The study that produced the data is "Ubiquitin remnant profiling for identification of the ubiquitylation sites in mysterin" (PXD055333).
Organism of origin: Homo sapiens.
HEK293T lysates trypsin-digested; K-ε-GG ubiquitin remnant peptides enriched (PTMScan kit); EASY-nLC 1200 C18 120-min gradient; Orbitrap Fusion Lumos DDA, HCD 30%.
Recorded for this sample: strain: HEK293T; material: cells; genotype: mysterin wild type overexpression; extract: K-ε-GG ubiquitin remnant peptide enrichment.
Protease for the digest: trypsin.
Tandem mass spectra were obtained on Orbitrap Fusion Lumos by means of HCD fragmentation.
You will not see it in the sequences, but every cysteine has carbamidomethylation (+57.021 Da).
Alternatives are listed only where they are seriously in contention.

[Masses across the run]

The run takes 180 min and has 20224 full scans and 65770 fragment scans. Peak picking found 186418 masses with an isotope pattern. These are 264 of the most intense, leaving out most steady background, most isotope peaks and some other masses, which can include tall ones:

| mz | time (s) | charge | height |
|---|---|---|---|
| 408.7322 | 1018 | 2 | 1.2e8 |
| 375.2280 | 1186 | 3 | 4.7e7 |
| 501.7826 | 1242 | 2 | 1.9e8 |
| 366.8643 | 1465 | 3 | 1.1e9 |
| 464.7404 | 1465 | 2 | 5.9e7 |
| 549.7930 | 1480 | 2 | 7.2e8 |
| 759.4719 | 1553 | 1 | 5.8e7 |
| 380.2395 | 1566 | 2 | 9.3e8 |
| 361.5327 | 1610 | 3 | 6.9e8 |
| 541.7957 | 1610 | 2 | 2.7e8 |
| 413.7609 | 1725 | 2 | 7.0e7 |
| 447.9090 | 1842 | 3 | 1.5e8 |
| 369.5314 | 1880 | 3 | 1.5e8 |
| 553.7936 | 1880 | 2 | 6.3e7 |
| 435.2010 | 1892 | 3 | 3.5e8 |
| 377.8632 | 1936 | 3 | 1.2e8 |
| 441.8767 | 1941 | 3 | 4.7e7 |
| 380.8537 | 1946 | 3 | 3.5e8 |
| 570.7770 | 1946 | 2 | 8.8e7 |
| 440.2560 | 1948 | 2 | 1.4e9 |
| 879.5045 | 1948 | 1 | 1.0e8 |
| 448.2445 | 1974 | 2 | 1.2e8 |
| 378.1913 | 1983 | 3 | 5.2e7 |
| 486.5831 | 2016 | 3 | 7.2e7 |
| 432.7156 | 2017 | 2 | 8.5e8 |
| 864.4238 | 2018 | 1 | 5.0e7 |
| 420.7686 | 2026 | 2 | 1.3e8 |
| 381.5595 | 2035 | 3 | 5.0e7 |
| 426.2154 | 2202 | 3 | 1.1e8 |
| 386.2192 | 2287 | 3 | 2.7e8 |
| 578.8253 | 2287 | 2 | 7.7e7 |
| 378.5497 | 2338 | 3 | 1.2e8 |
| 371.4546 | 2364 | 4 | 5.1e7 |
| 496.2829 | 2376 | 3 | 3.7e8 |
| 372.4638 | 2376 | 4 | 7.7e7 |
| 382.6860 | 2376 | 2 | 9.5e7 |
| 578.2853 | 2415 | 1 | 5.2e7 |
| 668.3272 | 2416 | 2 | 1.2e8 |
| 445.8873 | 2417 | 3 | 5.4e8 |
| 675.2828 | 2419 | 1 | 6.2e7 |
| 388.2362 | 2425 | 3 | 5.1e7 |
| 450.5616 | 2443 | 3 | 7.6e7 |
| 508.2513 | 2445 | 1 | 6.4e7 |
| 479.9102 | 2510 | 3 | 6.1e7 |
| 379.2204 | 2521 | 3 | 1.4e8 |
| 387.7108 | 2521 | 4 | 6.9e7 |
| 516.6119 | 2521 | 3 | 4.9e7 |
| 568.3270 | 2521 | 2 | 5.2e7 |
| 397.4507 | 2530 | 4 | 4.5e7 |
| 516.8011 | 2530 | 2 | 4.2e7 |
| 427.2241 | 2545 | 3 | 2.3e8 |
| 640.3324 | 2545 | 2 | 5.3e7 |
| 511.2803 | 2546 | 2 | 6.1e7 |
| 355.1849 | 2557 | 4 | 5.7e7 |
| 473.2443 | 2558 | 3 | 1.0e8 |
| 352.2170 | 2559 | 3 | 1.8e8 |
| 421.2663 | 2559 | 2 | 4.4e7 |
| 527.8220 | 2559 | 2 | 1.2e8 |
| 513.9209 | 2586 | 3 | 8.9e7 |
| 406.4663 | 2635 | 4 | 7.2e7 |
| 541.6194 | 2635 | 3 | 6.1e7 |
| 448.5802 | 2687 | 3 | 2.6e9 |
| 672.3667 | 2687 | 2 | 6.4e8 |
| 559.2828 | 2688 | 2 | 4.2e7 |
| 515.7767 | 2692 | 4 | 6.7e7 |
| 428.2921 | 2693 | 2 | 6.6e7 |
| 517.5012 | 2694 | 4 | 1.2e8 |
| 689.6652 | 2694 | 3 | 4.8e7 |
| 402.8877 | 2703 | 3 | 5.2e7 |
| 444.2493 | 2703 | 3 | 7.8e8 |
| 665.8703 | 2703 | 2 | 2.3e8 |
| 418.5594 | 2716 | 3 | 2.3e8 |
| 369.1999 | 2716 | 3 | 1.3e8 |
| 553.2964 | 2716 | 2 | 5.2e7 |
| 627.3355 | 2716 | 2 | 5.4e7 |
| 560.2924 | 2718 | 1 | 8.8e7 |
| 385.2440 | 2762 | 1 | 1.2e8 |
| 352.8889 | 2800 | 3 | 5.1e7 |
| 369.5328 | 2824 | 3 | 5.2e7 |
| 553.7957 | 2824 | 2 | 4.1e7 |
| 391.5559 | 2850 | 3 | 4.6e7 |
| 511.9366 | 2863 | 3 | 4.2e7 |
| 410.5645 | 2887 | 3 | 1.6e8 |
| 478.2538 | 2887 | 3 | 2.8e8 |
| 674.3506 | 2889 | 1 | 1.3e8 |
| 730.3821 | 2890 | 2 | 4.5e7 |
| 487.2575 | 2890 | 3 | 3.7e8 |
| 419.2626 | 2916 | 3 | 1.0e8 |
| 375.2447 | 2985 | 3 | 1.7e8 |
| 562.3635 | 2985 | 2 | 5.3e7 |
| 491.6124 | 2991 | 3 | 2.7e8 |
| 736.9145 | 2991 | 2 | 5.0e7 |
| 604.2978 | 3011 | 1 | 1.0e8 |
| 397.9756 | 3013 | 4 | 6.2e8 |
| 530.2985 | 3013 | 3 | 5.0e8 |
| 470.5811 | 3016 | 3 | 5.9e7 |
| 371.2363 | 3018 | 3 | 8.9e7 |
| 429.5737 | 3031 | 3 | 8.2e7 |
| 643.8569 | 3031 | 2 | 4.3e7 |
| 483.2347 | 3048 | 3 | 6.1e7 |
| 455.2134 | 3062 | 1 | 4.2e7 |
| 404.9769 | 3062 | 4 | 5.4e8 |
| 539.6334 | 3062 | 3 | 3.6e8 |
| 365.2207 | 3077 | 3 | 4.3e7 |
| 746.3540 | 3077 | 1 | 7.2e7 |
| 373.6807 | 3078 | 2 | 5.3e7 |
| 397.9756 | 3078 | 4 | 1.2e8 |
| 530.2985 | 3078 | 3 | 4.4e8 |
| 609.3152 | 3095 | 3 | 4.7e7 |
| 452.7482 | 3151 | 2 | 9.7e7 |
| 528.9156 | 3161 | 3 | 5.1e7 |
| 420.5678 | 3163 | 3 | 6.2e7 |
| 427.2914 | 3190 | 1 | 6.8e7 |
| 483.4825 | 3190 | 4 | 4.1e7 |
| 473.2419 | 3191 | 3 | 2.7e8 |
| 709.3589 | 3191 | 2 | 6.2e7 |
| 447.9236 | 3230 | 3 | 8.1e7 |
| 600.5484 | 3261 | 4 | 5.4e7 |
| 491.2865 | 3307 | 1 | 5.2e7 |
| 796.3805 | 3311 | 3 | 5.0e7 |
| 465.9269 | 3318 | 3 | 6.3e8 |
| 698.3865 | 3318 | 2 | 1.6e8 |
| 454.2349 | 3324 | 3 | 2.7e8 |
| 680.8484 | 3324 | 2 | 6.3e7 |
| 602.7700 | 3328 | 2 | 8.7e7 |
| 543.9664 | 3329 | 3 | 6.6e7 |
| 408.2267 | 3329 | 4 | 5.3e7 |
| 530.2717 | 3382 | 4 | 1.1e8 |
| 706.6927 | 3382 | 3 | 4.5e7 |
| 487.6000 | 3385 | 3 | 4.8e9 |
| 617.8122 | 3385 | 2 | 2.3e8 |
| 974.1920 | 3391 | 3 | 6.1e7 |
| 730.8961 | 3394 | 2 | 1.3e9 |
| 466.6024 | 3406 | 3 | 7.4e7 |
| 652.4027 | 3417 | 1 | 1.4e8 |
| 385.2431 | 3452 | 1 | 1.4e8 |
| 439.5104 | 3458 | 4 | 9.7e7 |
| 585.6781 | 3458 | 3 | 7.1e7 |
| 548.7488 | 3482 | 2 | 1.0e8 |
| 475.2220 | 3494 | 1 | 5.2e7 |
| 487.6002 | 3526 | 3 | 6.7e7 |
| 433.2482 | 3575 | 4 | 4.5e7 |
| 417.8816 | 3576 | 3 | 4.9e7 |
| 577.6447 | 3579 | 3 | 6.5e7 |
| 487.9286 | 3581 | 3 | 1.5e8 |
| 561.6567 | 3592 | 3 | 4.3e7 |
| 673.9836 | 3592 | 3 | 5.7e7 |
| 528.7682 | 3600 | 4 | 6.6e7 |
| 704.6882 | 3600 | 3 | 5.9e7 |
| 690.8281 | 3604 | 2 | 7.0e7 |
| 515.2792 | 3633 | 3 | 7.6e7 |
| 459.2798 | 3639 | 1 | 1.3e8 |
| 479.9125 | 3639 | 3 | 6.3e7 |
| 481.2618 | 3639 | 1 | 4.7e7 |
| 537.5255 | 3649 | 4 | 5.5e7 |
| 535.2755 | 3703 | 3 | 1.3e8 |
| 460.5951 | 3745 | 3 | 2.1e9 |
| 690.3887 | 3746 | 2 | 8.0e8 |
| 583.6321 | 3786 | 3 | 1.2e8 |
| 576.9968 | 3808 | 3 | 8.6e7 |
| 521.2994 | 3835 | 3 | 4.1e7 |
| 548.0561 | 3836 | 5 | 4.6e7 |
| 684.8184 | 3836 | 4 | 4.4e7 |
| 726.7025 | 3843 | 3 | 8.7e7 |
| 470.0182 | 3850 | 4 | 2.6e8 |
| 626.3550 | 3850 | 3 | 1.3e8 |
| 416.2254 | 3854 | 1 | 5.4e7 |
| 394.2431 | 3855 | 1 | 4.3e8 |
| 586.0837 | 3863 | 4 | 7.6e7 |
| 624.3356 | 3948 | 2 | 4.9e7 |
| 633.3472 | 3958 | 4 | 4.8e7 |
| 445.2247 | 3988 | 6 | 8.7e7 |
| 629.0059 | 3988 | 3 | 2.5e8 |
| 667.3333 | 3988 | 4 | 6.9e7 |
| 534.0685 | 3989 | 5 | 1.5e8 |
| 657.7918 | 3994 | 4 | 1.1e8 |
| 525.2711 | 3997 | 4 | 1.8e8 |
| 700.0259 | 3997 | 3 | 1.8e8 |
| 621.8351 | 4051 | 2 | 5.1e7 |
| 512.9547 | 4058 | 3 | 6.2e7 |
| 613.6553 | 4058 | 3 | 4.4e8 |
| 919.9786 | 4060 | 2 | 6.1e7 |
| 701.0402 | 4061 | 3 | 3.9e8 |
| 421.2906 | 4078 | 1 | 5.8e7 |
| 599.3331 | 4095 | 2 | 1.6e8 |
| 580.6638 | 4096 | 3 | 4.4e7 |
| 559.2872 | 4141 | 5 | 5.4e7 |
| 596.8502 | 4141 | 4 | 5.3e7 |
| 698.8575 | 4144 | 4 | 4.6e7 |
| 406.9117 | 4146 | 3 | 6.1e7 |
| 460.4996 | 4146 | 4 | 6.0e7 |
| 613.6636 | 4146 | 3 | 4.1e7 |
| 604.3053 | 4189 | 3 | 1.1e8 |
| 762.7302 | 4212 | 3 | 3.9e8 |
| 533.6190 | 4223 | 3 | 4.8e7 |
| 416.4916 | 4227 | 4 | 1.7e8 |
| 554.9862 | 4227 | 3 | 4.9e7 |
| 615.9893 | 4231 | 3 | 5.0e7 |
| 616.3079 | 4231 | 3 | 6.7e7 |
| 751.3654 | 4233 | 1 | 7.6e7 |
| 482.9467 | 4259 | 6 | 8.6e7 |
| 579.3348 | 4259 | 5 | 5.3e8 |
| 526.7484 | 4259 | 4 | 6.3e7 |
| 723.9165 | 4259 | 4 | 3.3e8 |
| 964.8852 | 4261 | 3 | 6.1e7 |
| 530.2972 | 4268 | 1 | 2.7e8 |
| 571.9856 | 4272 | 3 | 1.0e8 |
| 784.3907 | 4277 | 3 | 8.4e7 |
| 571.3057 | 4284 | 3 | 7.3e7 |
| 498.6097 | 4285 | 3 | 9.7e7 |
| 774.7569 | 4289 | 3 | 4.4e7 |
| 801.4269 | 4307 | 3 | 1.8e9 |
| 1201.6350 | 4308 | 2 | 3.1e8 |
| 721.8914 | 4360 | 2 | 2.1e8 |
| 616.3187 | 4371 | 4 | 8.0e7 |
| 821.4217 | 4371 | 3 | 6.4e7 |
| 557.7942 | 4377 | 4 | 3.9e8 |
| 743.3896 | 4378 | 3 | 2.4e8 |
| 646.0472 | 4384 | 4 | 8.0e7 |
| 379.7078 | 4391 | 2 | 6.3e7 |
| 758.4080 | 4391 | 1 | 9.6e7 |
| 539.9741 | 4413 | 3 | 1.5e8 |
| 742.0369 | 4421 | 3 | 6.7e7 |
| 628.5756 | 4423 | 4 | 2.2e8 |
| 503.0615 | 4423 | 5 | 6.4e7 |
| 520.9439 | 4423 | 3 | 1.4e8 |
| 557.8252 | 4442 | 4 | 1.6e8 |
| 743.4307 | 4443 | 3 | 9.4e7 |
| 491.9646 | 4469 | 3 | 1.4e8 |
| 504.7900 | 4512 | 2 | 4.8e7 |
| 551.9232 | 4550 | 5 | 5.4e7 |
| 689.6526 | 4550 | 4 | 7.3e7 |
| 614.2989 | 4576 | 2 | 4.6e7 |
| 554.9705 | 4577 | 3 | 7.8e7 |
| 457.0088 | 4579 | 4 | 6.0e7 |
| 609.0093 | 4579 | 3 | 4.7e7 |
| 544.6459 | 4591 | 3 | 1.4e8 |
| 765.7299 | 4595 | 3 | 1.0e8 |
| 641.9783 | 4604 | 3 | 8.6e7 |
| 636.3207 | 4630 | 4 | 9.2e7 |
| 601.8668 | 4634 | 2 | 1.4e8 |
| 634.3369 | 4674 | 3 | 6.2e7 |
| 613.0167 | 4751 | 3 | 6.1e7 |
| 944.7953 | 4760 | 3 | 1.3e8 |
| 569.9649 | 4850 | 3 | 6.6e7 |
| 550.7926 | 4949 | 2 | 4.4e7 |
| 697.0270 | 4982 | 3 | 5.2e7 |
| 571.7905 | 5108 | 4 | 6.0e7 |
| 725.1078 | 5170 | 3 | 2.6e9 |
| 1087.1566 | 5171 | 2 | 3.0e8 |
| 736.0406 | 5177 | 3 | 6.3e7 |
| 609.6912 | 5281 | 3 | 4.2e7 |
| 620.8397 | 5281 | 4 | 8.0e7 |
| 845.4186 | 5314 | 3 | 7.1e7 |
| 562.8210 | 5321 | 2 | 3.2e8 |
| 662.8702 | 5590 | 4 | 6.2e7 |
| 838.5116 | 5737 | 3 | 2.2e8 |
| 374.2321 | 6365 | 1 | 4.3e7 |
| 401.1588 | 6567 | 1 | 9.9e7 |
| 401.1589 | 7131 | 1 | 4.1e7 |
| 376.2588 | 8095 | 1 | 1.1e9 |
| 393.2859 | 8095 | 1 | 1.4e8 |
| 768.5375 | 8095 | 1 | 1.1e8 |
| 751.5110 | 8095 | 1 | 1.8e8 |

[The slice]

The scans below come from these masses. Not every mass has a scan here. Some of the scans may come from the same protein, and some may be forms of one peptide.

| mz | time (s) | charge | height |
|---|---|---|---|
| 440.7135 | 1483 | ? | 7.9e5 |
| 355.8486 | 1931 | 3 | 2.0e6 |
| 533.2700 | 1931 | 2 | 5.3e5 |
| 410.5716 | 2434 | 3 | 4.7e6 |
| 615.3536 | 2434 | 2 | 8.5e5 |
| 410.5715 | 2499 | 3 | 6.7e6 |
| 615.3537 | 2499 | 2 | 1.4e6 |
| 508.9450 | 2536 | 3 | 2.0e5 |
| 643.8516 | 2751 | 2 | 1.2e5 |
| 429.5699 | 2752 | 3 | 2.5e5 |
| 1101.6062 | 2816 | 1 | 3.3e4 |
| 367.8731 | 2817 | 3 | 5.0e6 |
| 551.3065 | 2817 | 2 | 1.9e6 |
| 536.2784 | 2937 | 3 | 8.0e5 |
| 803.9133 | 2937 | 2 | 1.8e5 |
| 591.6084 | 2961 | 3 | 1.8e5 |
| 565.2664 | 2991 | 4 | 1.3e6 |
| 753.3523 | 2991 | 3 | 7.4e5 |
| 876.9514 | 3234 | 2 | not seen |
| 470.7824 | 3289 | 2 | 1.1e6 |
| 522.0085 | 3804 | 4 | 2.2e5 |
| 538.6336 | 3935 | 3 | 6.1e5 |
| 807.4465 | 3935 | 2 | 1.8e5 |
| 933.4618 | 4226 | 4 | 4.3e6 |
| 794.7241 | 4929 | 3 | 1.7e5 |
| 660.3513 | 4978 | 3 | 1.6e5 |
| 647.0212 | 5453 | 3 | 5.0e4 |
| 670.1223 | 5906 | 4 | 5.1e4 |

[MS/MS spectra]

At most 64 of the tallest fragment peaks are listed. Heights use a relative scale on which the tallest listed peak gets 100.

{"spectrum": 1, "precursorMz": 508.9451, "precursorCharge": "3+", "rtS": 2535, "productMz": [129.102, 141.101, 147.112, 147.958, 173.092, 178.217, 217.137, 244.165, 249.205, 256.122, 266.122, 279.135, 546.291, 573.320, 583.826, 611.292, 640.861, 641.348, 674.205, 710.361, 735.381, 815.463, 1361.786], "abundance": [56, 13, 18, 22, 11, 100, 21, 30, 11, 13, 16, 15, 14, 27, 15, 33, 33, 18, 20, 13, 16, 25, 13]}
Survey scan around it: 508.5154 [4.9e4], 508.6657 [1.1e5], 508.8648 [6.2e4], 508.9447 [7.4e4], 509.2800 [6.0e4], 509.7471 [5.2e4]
Rank 1: IMHQTVK[+114.0429]ELSPK
Match confidence: 0.99
Protein: Hexokinase-1 (HK1, P19367)
Peak labels: {"y1-H2O": 129.10, "y1": 147.11, "a2": 217.14, "y2": 244.17, "y5": 573.32, "b5": 611.29, "y10²⁺": 640.86, "b6": 710.36, "y6": 815.46}

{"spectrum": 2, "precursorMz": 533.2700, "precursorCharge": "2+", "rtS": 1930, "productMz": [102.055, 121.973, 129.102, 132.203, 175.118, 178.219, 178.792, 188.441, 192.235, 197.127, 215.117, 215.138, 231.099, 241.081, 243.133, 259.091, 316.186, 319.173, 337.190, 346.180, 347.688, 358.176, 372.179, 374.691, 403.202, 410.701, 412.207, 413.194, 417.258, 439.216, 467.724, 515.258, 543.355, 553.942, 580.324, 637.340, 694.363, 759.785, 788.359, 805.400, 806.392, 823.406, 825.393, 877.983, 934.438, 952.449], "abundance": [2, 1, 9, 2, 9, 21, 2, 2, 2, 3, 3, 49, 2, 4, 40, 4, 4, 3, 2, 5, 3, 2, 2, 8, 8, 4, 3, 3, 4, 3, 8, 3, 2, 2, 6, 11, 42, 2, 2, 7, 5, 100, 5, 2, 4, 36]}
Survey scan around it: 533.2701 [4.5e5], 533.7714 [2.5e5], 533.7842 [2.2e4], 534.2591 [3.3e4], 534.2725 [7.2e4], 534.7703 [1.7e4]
Rank 1: IEEGGYK[+114.0429]R
Match confidence: 0.99
Protein: NAD-capped RNA hydrolase NUDT12 (NUDT12, Q9BQG2)
Peak labels: {"Imm-E": 102.06, "y1": 175.12, "a2": 215.14, "internal EE-CO": 231.10, "internal EE-H2O": 241.08, "b2": 243.13, "internal EE": 259.09, "y4²⁺": 319.17, "y5²⁺": 347.69, "b3": 372.18, "y6-H2O²⁺": 403.20, "y6²⁺": 412.21, "y2": 417.26, "y7-H2O²⁺": 467.72, "y3": 580.32, "y4": 637.34, "y5": 694.36, "y6-H2O": 805.40, "y6-NH3": 806.39, "y6": 823.41, "y7-H2O": 934.44, "y7": 952.45}

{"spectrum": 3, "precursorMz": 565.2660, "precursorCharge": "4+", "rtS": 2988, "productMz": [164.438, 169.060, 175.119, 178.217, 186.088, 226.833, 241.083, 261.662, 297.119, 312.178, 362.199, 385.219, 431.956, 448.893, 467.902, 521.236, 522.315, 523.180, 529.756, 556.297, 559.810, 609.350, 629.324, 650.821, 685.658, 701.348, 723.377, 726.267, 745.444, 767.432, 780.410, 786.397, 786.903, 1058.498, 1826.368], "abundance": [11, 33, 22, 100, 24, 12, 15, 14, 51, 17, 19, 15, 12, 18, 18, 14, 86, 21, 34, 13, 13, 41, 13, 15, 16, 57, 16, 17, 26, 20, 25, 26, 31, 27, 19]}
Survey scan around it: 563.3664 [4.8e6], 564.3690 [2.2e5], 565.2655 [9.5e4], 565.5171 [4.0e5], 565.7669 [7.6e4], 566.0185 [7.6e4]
Rank 1: EGQEDQGLTK[+114.0429]DYGNSPLHR
Match confidence: 0.99
Protein: Polypyrimidine tract-binding protein 1 (PTBP1, P26599)
Peak labels: {"b2-H2O": 169.06, "y1": 175.12, "internal GQ": 186.09, "y4²⁺": 261.66, "b3-H2O": 297.12, "y2": 312.18, "y6²⁺": 362.20, "y11³⁺": 467.90, "y9-NH3²⁺": 521.24, "y4": 522.32, "y9²⁺": 529.76, "y5": 609.35, "y10²⁺": 650.82, "y11²⁺": 701.35, "y6": 723.38, "b7-H2O": 726.27, "y7": 780.41, "y13²⁺": 786.40, "y13²⁺ iso1": 786.90, "y9": 1058.50}

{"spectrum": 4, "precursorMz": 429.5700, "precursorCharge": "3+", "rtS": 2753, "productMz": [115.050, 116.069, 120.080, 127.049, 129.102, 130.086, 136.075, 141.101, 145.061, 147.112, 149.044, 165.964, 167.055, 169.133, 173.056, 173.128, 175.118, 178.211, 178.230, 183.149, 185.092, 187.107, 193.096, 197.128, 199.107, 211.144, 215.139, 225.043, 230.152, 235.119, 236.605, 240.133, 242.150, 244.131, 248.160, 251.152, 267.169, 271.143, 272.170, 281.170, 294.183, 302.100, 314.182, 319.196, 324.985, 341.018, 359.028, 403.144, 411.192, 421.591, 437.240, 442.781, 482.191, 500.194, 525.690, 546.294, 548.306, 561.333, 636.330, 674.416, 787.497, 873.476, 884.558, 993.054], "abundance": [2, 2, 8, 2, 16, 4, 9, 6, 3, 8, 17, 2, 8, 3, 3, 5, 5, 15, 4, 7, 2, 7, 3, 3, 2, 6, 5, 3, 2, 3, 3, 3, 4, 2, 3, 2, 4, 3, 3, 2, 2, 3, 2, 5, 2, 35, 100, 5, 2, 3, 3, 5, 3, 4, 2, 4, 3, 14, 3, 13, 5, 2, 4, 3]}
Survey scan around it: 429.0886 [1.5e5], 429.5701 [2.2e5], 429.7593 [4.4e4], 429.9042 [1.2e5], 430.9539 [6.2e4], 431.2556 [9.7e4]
Rank 1: DGETPLIK[+114.0429]ATK
Match confidence: 0.99
Protein: Kinase D-interacting substrate of 220 kDa (KIDINS220, Q9ULH0)
Peak labels: {"y2-NH3²⁺": 116.07, "y1-H2O": 129.10, "y1-NH3": 130.09, "a2": 145.06, "y1": 147.11, "b2": 173.06, "y2-H2O": 230.15, "y2": 248.16, "y4²⁺": 281.17, "b3": 302.10, "y3": 319.20, "b4": 403.14, "y7²⁺": 442.78, "b5-H2O": 482.19, "b5": 500.19, "y4": 561.33, "y5": 674.42, "y6": 787.50, "y7": 884.56}

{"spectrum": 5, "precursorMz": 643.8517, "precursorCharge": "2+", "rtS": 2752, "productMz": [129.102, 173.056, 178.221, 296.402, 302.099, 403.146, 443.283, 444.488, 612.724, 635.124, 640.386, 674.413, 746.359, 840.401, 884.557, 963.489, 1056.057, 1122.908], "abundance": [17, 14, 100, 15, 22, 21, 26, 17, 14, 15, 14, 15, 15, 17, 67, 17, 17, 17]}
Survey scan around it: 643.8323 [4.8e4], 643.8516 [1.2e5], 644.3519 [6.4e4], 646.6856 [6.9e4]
Same neutral mass as scan 4, in a different charge state and at about the same time. Recurring here: scan 4's b2, b3, b4, y5 and y7.
Rank 1: DGETPLIK[+114.0429]ATK
Match confidence: 0.90
Protein: Kinase D-interacting substrate of 220 kDa (KIDINS220, Q9ULH0)
Peak labels: {"y1-H2O": 129.10, "b2": 173.06, "b3": 302.10, "b4": 403.15, "y5": 674.41, "y7": 884.56}

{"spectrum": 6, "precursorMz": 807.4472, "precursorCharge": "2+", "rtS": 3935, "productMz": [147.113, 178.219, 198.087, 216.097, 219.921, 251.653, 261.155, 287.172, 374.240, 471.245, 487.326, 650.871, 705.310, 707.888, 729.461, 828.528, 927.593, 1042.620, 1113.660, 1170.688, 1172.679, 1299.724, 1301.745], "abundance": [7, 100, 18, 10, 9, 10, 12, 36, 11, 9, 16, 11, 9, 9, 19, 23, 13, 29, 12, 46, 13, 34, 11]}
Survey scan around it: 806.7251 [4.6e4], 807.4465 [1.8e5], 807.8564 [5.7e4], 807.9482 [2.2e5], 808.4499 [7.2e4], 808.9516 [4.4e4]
Rank 1: ASGVEGADVVK[+114.0429]LLNK
Match confidence: 0.99
Protein: Hexokinase-1 (HK1, P19367)
Peak labels: {"y1": 147.11, "b3-H2O": 198.09, "b3": 216.10, "y2": 261.16, "y3": 374.24, "y4": 487.33, "y5": 729.46, "y6": 828.53, "y7": 927.59, "y8": 1042.62, "y9": 1113.66, "y10": 1170.69, "y11": 1299.72}

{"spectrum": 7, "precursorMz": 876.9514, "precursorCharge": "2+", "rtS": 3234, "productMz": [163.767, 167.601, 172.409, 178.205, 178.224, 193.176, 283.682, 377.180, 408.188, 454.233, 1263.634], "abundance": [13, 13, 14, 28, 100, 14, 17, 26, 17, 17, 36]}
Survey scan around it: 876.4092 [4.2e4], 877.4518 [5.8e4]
Rank 1: VNYIGTK[+114.0429]NVIETCK
Match confidence: 0.60
Close rivals: another sequence or form (0.40)
Protein: Sterol-4-alpha-carboxylate 3-dehydrogenase, decarboxylating (NSDHL, Q15738), if the peptide is right
Peak labels: {"b3": 377.18, "y3": 408.19, "y10": 1263.63}

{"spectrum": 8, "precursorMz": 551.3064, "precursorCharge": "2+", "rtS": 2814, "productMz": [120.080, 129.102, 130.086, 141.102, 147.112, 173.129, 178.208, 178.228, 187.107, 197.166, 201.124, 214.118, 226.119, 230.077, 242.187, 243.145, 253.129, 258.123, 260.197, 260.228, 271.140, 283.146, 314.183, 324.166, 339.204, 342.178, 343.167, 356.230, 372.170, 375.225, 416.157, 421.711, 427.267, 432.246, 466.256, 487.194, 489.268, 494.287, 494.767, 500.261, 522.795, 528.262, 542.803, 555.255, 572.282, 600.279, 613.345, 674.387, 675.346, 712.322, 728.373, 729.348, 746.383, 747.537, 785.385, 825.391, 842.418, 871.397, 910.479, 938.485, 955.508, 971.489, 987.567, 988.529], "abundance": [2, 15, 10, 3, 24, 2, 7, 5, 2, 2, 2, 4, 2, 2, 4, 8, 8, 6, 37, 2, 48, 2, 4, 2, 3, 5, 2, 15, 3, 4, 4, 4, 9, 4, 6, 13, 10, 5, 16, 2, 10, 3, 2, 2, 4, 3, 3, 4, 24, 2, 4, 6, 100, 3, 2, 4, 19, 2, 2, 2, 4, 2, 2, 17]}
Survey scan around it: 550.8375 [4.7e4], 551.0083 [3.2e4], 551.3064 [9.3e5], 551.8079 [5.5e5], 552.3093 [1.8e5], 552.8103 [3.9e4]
Rank 1: LK[+114.0429]AWNDIK
Match confidence: 0.99
Protein: Large ribosomal subunit protein uL4 (RPL4, P36578)
Peak labels: {"y1-H2O": 129.10, "y1-NH3": 130.09, "y1": 147.11, "internal ND": 230.08, "y2-H2O": 242.19, "internal AW": 258.12, "y2": 260.20, "internal K[+114.0429]A": 314.18, "b2-NH3": 339.20, "b2": 356.23, "internal AWN": 372.17, "y3": 375.23, "internal WND": 416.16, "b6²⁺": 421.71, "b3": 427.27, "internal AWND": 487.19, "y4": 489.27, "y7²⁺": 494.77, "internal K[+114.0429]AW": 500.26, "b4": 613.35, "y5": 675.35, "y6-H2O": 728.37, "y6": 746.38, "b6-NH3": 825.39, "b6": 842.42, "b7": 955.51, "y7-NH3": 971.49, "y7": 988.53}

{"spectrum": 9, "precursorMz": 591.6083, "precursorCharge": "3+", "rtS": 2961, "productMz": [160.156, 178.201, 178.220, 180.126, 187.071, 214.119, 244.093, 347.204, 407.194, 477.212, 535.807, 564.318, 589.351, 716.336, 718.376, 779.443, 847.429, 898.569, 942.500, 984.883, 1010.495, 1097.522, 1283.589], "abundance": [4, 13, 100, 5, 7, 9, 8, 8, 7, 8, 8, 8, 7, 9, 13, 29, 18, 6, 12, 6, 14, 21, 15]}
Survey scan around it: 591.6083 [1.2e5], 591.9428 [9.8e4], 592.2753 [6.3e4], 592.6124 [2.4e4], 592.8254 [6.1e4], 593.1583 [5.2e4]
Rank 1: VNEFGESYEEK[+114.0429]ATR
Match confidence: 0.99
Protein: Lipid scramblase CLPTM1L (CLPTM1L, Q96KA5)
Peak labels: {"b2": 214.12, "y3": 347.20, "y6": 847.43, "y7": 1010.50, "y8": 1097.52, "y10": 1283.59}

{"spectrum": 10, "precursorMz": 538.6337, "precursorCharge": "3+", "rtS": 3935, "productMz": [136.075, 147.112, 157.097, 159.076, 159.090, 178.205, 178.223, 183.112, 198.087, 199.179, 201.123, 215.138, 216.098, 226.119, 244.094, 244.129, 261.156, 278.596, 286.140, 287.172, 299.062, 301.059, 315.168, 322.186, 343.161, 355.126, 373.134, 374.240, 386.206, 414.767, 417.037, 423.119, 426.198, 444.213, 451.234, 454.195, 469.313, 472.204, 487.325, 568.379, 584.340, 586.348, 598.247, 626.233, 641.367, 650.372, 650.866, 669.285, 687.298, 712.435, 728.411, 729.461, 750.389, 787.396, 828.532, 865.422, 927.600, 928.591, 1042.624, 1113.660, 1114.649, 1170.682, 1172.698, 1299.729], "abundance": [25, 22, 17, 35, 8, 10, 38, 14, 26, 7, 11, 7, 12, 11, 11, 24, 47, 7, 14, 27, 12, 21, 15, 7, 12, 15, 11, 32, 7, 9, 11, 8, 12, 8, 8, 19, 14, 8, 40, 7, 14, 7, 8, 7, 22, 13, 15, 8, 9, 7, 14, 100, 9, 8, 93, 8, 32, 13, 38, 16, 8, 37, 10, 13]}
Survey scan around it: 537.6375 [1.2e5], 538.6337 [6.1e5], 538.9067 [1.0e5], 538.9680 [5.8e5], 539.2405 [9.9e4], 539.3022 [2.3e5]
Same neutral mass as scan 6, in a different charge state and at about the same time. Shared peaks include scan 6's y4, y5, y6, y7, y8, y9, y10 and y11.
Rank 1: ASGVEGADVVK[+114.0429]LLNK
Match confidence: 0.99
Protein: Hexokinase-1 (HK1, P19367)
Peak labels: {"y1": 147.11, "internal GV": 157.10, "b2": 159.08, "b3-H2O": 198.09, "b3": 216.10, "internal GAD": 244.09, "y2-NH3": 244.13, "y2": 261.16, "internal GVE": 286.14, "a4": 287.17, "b4": 315.17, "internal GVEG": 343.16, "internal EGAD": 373.13, "y3": 374.24, "y6²⁺": 414.77, "b5-H2O": 426.20, "b5": 444.21, "y4-H2O": 469.31, "y4": 487.33, "internal VK[+114.0429]LL": 568.38, "y11-H2O²⁺": 641.37, "y11²⁺": 650.37, "b8-H2O": 669.29, "b8": 687.30, "y5-NH3": 712.44, "y13²⁺": 728.41, "y5": 729.46, "y6": 828.53, "y7": 927.60, "y8": 1042.62, "y9": 1113.66, "y10": 1170.68, "y11": 1299.73}

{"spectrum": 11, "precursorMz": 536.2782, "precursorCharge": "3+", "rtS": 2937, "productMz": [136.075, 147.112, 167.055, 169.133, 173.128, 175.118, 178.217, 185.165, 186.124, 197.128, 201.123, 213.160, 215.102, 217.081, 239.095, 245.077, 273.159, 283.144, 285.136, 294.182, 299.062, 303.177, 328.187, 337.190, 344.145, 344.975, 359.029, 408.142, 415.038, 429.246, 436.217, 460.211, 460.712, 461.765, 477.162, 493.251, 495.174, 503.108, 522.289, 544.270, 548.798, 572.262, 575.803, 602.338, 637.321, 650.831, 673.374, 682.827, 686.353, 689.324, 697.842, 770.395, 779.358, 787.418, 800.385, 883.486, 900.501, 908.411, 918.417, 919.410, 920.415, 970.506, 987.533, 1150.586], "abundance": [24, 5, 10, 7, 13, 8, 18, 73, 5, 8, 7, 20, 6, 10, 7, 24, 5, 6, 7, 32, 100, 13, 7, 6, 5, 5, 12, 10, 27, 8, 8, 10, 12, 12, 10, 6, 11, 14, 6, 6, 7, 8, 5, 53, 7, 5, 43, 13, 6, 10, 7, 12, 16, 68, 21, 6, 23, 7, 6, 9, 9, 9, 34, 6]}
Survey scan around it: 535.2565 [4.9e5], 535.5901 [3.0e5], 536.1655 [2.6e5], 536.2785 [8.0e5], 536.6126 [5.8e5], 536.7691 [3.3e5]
Rank 1: LVDEYSLNAGK[+114.0429]QR
Match confidence: 0.99
Protein: Hexokinase-1 (HK1, P19367)
Peak labels: {"Imm-Y": 136.08, "internal SL-CO": 173.13, "y1": 175.12, "a2": 185.17, "internal SL": 201.12, "b2": 213.16, "internal VD": 215.10, "internal DE-CO": 217.08, "internal DE": 245.08, "y3²⁺": 273.16, "y2": 303.18, "b3": 328.19, "y5²⁺": 337.19, "internal VDE": 344.15, "internal DEY": 408.14, "internal DEYS": 495.17, "y9²⁺": 575.80, "y4": 602.34, "y5": 673.37, "y11²⁺": 697.84, "y6-NH3": 770.40, "y6": 787.42, "y7": 900.50, "y8-NH3": 970.51, "y8": 987.53, "y9": 1150.59}

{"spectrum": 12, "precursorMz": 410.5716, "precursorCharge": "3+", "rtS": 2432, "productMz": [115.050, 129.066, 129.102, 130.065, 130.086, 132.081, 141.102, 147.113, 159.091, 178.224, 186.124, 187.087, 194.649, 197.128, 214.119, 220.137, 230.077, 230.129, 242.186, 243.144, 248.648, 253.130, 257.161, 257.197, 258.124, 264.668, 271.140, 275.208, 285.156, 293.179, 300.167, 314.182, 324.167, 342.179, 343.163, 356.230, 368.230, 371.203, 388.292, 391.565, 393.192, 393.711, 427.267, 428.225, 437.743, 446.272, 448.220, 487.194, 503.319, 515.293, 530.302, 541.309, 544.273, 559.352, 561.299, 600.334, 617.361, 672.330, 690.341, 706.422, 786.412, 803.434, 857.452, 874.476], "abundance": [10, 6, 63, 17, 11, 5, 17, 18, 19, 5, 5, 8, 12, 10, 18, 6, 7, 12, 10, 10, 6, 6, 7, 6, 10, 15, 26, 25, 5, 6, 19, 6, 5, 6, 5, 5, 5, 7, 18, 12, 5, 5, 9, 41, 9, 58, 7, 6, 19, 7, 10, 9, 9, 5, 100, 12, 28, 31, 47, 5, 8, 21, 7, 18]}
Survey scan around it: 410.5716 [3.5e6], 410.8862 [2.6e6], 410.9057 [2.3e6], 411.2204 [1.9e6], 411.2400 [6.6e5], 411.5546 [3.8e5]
Relative to scan 8, this peptide measures about 128.09 Da heavier. Recurring here: scan 8's b2, b3 and y1. Moved by the same mass: scan 8's y2 to 388.29 (y3 here), y3 to 503.32 (y4 here), y4 to 617.36 (y5 here), y5 to 803.43 (y6 here), y6 to 874.48 (y7 here).
Rank 1: LK[+114.0429]AWNDIKK
Match confidence: 0.99
Protein: Large ribosomal subunit protein uL4 (RPL4, P36578)
Peak labels: {"y1-H2O": 129.10, "y1-NH3": 130.09, "y1": 147.11, "Imm-W": 159.09, "y3²⁺": 194.65, "y2-H2O": 257.20, "y2": 275.21, "internal NDI": 343.16, "b2": 356.23, "y3": 388.29, "y6-NH3²⁺": 393.71, "b3": 427.27, "y7²⁺": 437.74, "internal AWND": 487.19, "y4": 503.32, "y5-NH3": 600.33, "y5": 617.36, "y6-NH3": 786.41, "y6": 803.43, "y7-NH3": 857.45, "y7": 874.48}

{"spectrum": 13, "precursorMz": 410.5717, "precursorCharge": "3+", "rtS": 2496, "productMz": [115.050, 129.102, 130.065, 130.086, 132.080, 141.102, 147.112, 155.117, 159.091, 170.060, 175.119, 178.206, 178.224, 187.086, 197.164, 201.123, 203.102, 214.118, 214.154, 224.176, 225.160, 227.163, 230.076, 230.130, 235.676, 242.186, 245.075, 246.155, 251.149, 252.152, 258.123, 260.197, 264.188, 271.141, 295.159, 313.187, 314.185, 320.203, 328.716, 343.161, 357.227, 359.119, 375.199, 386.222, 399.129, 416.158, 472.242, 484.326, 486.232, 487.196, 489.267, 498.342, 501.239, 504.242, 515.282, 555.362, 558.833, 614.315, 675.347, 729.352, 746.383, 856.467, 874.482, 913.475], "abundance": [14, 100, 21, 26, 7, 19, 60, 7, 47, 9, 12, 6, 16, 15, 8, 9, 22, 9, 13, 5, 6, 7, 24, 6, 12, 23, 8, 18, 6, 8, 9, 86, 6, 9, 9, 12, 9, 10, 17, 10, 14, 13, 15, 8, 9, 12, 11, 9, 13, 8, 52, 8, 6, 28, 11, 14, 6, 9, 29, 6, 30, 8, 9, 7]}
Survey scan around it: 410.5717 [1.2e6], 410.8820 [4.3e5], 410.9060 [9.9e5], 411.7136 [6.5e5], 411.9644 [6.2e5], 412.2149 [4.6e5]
Relative to scan 8, this peptide measures about 128.10 Da heavier. Shared peaks include scan 8's y1, y2, y4, y5 and y6. Moved by the same mass: scan 8's b2 to 484.33 (b3 here), b3 to 555.36 (b4 here).
Rank 1: KLK[+114.0429]AWNDIK
Match confidence: 0.70
Close rivals: K[+114.0429]LKAWNDIK (0.30)
The doubt is over which residue is modified.
Protein: Large ribosomal subunit protein uL4 (RPL4, P36578)
Peak labels (first sequence): {"y1-H2O": 129.10, "y1-NH3": 130.09, "y1": 147.11, "Imm-W": 159.09, "b2-H2O": 224.18, "b2-NH3": 225.16, "b2": 242.19, "y2": 260.20, "internal NDI": 343.16, "internal WND": 416.16, "y4-NH3": 472.24, "b3": 484.33, "internal AWND": 487.20, "y4": 489.27, "b4": 555.36, "y5": 675.35, "y6-NH3": 729.35, "y6": 746.38}

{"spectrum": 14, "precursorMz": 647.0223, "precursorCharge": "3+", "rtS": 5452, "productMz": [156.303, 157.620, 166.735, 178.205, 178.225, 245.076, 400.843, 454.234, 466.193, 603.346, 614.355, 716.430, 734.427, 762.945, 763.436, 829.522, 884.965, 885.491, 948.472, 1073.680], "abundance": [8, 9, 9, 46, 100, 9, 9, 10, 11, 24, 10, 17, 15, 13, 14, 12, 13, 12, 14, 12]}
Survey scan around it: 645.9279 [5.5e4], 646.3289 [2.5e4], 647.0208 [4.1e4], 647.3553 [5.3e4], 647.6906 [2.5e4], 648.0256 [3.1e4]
Rank 1: GIDEGPEGLK[+114.0429]LISDIIR
Match confidence: 0.90
Protein: Glycerol-3-phosphate dehydrogenase 1-like protein (GPD1L, Q8N335)
Peak labels: {"y5": 603.35, "y6": 716.43, "y12²⁺": 734.43, "y13²⁺": 762.95, "y7": 829.52, "y15²⁺": 884.97}

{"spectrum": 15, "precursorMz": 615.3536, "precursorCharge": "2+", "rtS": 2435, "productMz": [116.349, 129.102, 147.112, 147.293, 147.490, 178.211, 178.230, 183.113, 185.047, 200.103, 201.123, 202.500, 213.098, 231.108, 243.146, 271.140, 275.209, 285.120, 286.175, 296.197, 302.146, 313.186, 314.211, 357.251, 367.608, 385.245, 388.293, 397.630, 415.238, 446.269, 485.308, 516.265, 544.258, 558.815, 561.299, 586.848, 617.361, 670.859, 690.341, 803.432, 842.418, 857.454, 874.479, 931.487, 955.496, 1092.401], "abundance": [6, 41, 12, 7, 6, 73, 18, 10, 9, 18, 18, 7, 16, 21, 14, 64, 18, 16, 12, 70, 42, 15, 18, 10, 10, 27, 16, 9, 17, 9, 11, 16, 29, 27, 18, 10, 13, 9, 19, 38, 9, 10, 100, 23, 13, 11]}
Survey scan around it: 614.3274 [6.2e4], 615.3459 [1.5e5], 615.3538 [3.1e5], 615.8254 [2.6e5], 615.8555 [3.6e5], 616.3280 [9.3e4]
The same neutral mass as scan 12, in a different charge state and at about the same time. Recurring here: that scan's y1, y2, y3, y5, y6 and y7.
Rank 1: LK[+114.0429]AWNDIKK
Match confidence: 0.99
Protein: Large ribosomal subunit protein uL4 (RPL4, P36578)
Peak labels: {"y1-H2O": 129.10, "y1": 147.11, "y2": 275.21, "y3": 388.29, "y4-H2O": 485.31, "y8²⁺": 558.82, "y5": 617.36, "y6": 803.43, "b6": 842.42, "y7-NH3": 857.45, "y7": 874.48, "b7": 955.50}

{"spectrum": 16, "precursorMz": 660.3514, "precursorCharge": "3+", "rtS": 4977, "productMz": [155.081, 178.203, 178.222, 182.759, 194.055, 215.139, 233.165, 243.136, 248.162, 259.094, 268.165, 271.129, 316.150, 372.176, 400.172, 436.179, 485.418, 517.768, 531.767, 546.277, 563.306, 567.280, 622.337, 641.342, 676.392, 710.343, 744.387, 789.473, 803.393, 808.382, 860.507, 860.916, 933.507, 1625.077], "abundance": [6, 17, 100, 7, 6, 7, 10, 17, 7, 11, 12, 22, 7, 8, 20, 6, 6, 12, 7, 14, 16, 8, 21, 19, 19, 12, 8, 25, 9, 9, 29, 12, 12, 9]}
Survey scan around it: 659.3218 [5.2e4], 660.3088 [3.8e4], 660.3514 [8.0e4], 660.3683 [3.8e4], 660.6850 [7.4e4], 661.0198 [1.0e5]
Rank 1: unassigned

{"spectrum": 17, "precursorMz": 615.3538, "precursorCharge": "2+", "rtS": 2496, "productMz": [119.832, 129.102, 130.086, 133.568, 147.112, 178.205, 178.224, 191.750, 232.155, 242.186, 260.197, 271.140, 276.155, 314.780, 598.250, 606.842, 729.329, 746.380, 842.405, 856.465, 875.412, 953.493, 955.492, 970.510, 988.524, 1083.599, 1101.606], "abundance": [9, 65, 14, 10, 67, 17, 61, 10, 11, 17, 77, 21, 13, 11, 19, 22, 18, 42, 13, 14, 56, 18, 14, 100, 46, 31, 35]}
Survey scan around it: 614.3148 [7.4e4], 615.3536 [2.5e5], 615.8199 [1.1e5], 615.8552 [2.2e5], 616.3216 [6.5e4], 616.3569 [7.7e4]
Compared with scan 8, this peptide measures about 128.09 Da heavier. Recurring here: scan 8's y1, y2, y6 and y7. Moved by the same mass: scan 8's b6 to 970.51 (b7 here), b7 to 1083.60 (b8 here).
Rank 1: KLK[+114.0429]AWNDIK
Match confidence: 0.99
Protein: Large ribosomal subunit protein uL4 (RPL4, P36578)
Peak labels: {"y1-H2O": 129.10, "y1-NH3": 130.09, "y1": 147.11, "b2": 242.19, "y2": 260.20, "p-NH3²⁺": 606.84, "y6": 746.38, "b7-NH3": 953.49, "b7": 970.51, "y7": 988.52, "b8": 1083.60, "y8": 1101.61}

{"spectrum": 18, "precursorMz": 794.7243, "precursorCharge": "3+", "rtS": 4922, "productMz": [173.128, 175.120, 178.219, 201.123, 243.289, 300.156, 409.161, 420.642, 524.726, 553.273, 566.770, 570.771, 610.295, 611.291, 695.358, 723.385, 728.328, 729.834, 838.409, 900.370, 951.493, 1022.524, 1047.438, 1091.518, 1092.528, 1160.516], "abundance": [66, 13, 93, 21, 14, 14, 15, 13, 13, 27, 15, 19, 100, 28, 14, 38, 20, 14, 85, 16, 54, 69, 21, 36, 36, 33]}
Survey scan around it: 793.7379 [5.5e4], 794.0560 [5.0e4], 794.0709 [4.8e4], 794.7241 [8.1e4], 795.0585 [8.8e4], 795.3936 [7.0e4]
Rank 1: SIPDGSEK[+114.0429]GDFIALDLGGSSFR
Match confidence: 0.90
Protein: Hexokinase-1 (HK1, P19367)
Peak labels: {"a2": 173.13, "y1": 175.12, "b2": 201.12, "internal ALD": 300.16, "y5": 553.27, "y6": 610.30, "y7": 723.39, "y8": 838.41, "y9": 951.49, "y10": 1022.52, "y20²⁺": 1091.52}

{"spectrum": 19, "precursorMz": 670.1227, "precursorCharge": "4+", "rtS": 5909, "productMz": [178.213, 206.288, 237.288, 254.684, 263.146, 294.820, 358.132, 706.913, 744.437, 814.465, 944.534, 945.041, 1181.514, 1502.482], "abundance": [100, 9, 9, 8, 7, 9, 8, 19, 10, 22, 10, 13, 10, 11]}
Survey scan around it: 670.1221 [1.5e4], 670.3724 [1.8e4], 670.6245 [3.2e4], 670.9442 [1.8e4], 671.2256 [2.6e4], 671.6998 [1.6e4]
Rank 1: GIFETK[+114.0429]FLSQIESDRLALLQVR
Match confidence: 0.60
Close rivals: another sequence or form (0.40)
Protein: Hexokinase-1 (HK1, P19367) (or a close relative), if the peptide is right
Peak labels: {"y12²⁺": 706.91, "y14²⁺": 814.47, "y16²⁺": 944.53, "y16²⁺ iso1": 945.04}

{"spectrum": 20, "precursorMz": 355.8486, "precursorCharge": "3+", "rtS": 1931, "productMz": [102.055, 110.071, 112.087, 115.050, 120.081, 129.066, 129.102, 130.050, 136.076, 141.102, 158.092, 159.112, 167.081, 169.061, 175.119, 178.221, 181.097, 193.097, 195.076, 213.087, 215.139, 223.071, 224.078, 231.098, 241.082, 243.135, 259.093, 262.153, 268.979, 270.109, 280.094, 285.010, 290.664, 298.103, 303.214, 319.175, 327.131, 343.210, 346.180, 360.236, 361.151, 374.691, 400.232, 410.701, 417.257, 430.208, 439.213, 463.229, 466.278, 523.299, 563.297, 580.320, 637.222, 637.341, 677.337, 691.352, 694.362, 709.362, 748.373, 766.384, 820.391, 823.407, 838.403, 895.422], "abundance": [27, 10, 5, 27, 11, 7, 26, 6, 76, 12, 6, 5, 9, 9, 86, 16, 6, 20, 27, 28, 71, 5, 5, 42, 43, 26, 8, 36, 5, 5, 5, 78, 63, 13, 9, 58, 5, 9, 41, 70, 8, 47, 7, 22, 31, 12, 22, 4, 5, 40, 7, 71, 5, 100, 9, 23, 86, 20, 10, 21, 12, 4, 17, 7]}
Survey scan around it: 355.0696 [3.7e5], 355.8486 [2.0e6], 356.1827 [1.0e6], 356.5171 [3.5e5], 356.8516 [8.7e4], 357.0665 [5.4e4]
The same neutral mass as scan 2, at another charge and at about the same time. Recurring here: that scan's b2, y1, y2, y3, y4, y4²⁺, y5 and y6.
Rank 1: IEEGGYK[+114.0429]R
Match confidence: 0.99
Protein: NAD-capped RNA hydrolase NUDT12 (NUDT12, Q9BQG2)
Peak labels: {"Imm-E": 102.06, "Imm-R-NH3": 112.09, "internal GG": 115.05, "Imm-Y": 136.08, "y1-NH3": 158.09, "y1": 175.12, "a2": 215.14, "internal EE-CO": 231.10, "internal EE-H2O": 241.08, "b2": 243.14, "internal EE": 259.09, "y3²⁺": 290.66, "y4²⁺": 319.18, "y2-NH3": 400.23, "y2": 417.26, "internal GYK[+114.0429]": 463.23, "y3-NH3": 563.30, "y3": 580.32, "y4": 637.34, "y5-NH3": 677.34, "y5": 694.36, "y6": 823.41}

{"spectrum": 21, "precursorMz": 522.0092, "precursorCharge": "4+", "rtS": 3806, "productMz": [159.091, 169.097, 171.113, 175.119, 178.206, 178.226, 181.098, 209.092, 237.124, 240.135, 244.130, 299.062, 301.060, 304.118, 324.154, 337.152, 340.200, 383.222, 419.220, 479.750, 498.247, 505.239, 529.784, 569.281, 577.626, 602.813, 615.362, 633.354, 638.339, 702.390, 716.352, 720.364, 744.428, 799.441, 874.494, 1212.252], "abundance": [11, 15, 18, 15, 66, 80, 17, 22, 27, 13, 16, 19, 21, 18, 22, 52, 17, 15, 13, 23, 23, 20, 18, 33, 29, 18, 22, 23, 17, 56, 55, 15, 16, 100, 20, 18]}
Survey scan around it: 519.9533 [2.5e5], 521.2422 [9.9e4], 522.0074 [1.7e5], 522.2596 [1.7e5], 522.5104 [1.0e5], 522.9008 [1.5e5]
Rank 1: EPQPAASEAFVK[+114.0429]FADAHR
Match confidence: 0.99
Protein: PRKCA-binding protein (PICK1, Q9NRD5)
Peak labels: {"y1": 175.12, "b2-H2O": 209.09, "internal PAA": 240.14, "b3-H2O": 337.15, "y3": 383.22, "y7²⁺": 479.75, "y4": 498.25, "b5-H2O": 505.24, "y5": 569.28, "y15³⁺": 577.63, "y9²⁺": 602.81, "y10²⁺": 638.34, "y6": 716.35}

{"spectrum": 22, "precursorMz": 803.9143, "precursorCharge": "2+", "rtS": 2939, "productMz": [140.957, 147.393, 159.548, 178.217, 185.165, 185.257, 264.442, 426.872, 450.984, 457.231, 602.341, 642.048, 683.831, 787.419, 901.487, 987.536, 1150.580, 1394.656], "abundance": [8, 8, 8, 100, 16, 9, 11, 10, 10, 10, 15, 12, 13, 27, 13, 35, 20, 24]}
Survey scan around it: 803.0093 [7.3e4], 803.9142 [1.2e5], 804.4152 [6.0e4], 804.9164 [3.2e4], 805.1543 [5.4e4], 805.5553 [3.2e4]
Same neutral mass as scan 11, at another charge and at about the same time. Recurring here: that scan's y4, y6, y8 and y9.
Rank 1: LVDEYSLNAGK[+114.0429]QR
Match confidence: 0.90
Protein: Hexokinase-1 (HK1, P19367)
Peak labels: {"a2": 185.17, "b4": 457.23, "y4": 602.34, "y6": 787.42, "y8": 987.54, "y9": 1150.58, "y11": 1394.66}

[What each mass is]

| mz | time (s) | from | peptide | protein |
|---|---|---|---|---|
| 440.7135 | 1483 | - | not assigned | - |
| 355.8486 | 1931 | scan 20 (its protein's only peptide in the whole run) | IEEGGYK[+114.0429]R | NUDT12 (rests on one peptide) |
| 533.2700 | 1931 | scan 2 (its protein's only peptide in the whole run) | IEEGGYK[+114.0429]R | NUDT12 (rests on one peptide) |
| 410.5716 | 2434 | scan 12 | LK[+114.0429]AWNDIKK | RPL4 |
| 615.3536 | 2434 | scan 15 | LK[+114.0429]AWNDIKK | RPL4 |
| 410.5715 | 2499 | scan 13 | KLK[+114.0429]AWNDIK (site uncertain) | RPL4 |
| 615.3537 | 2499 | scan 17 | KLK[+114.0429]AWNDIK | RPL4 |
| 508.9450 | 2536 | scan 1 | IMHQTVK[+114.0429]ELSPK | HK1 |
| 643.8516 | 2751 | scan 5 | DGETPLIK[+114.0429]ATK | KIDINS220 |
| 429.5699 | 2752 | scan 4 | DGETPLIK[+114.0429]ATK | KIDINS220 |
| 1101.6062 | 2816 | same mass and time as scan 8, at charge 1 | LK[+114.0429]AWNDIK | RPL4 |
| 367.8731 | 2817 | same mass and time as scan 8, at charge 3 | LK[+114.0429]AWNDIK | RPL4 |
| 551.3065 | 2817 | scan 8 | LK[+114.0429]AWNDIK | RPL4 |
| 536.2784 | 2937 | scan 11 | LVDEYSLNAGK[+114.0429]QR | HK1 |
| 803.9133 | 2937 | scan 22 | LVDEYSLNAGK[+114.0429]QR | HK1 |
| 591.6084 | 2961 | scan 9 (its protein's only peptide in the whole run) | VNEFGESYEEK[+114.0429]ATR | CLPTM1L (rests on one peptide) |
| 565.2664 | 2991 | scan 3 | EGQEDQGLTK[+114.0429]DYGNSPLHR | PTBP1 |
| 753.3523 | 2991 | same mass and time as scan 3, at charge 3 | EGQEDQGLTK[+114.0429]DYGNSPLHR | PTBP1 |
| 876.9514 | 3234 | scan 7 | VNYIGTK[+114.0429]NVIETCK (uncertain) | NSDHL, if the peptide is right |
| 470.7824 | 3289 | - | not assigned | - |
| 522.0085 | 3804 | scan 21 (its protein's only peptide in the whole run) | EPQPAASEAFVK[+114.0429]FADAHR | PICK1 (rests on one peptide) |
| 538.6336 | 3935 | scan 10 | ASGVEGADVVK[+114.0429]LLNK | HK1 |
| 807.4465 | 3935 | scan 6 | ASGVEGADVVK[+114.0429]LLNK | HK1 |
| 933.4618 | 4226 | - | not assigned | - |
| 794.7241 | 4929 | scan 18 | SIPDGSEK[+114.0429]GDFIALDLGGSSFR | HK1 |
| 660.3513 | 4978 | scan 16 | not assigned | - |
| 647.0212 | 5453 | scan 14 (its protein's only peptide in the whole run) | GIDEGPEGLK[+114.0429]LISDIIR | GPD1L (rests on one peptide) |
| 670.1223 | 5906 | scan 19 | GIFETK[+114.0429]FLSQIESDRLALLQVR (uncertain) | HK1 (or a close relative), if the peptide is right |

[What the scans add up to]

- Scans 1, 6, 10, 11, 18 and 22: 4 peptides of Hexokinase-1 (HK1, P19367). These scans cover residues 70-91, 177-191, 728-740 and 874-885 of its 917 residues. Scan 19 may belong here too.
- Scans 8, 12, 13, 15 and 17: 3 peptides of Large ribosomal subunit protein uL4 (RPL4, P36578). These scans cover residues 173-182 of its 427 residues.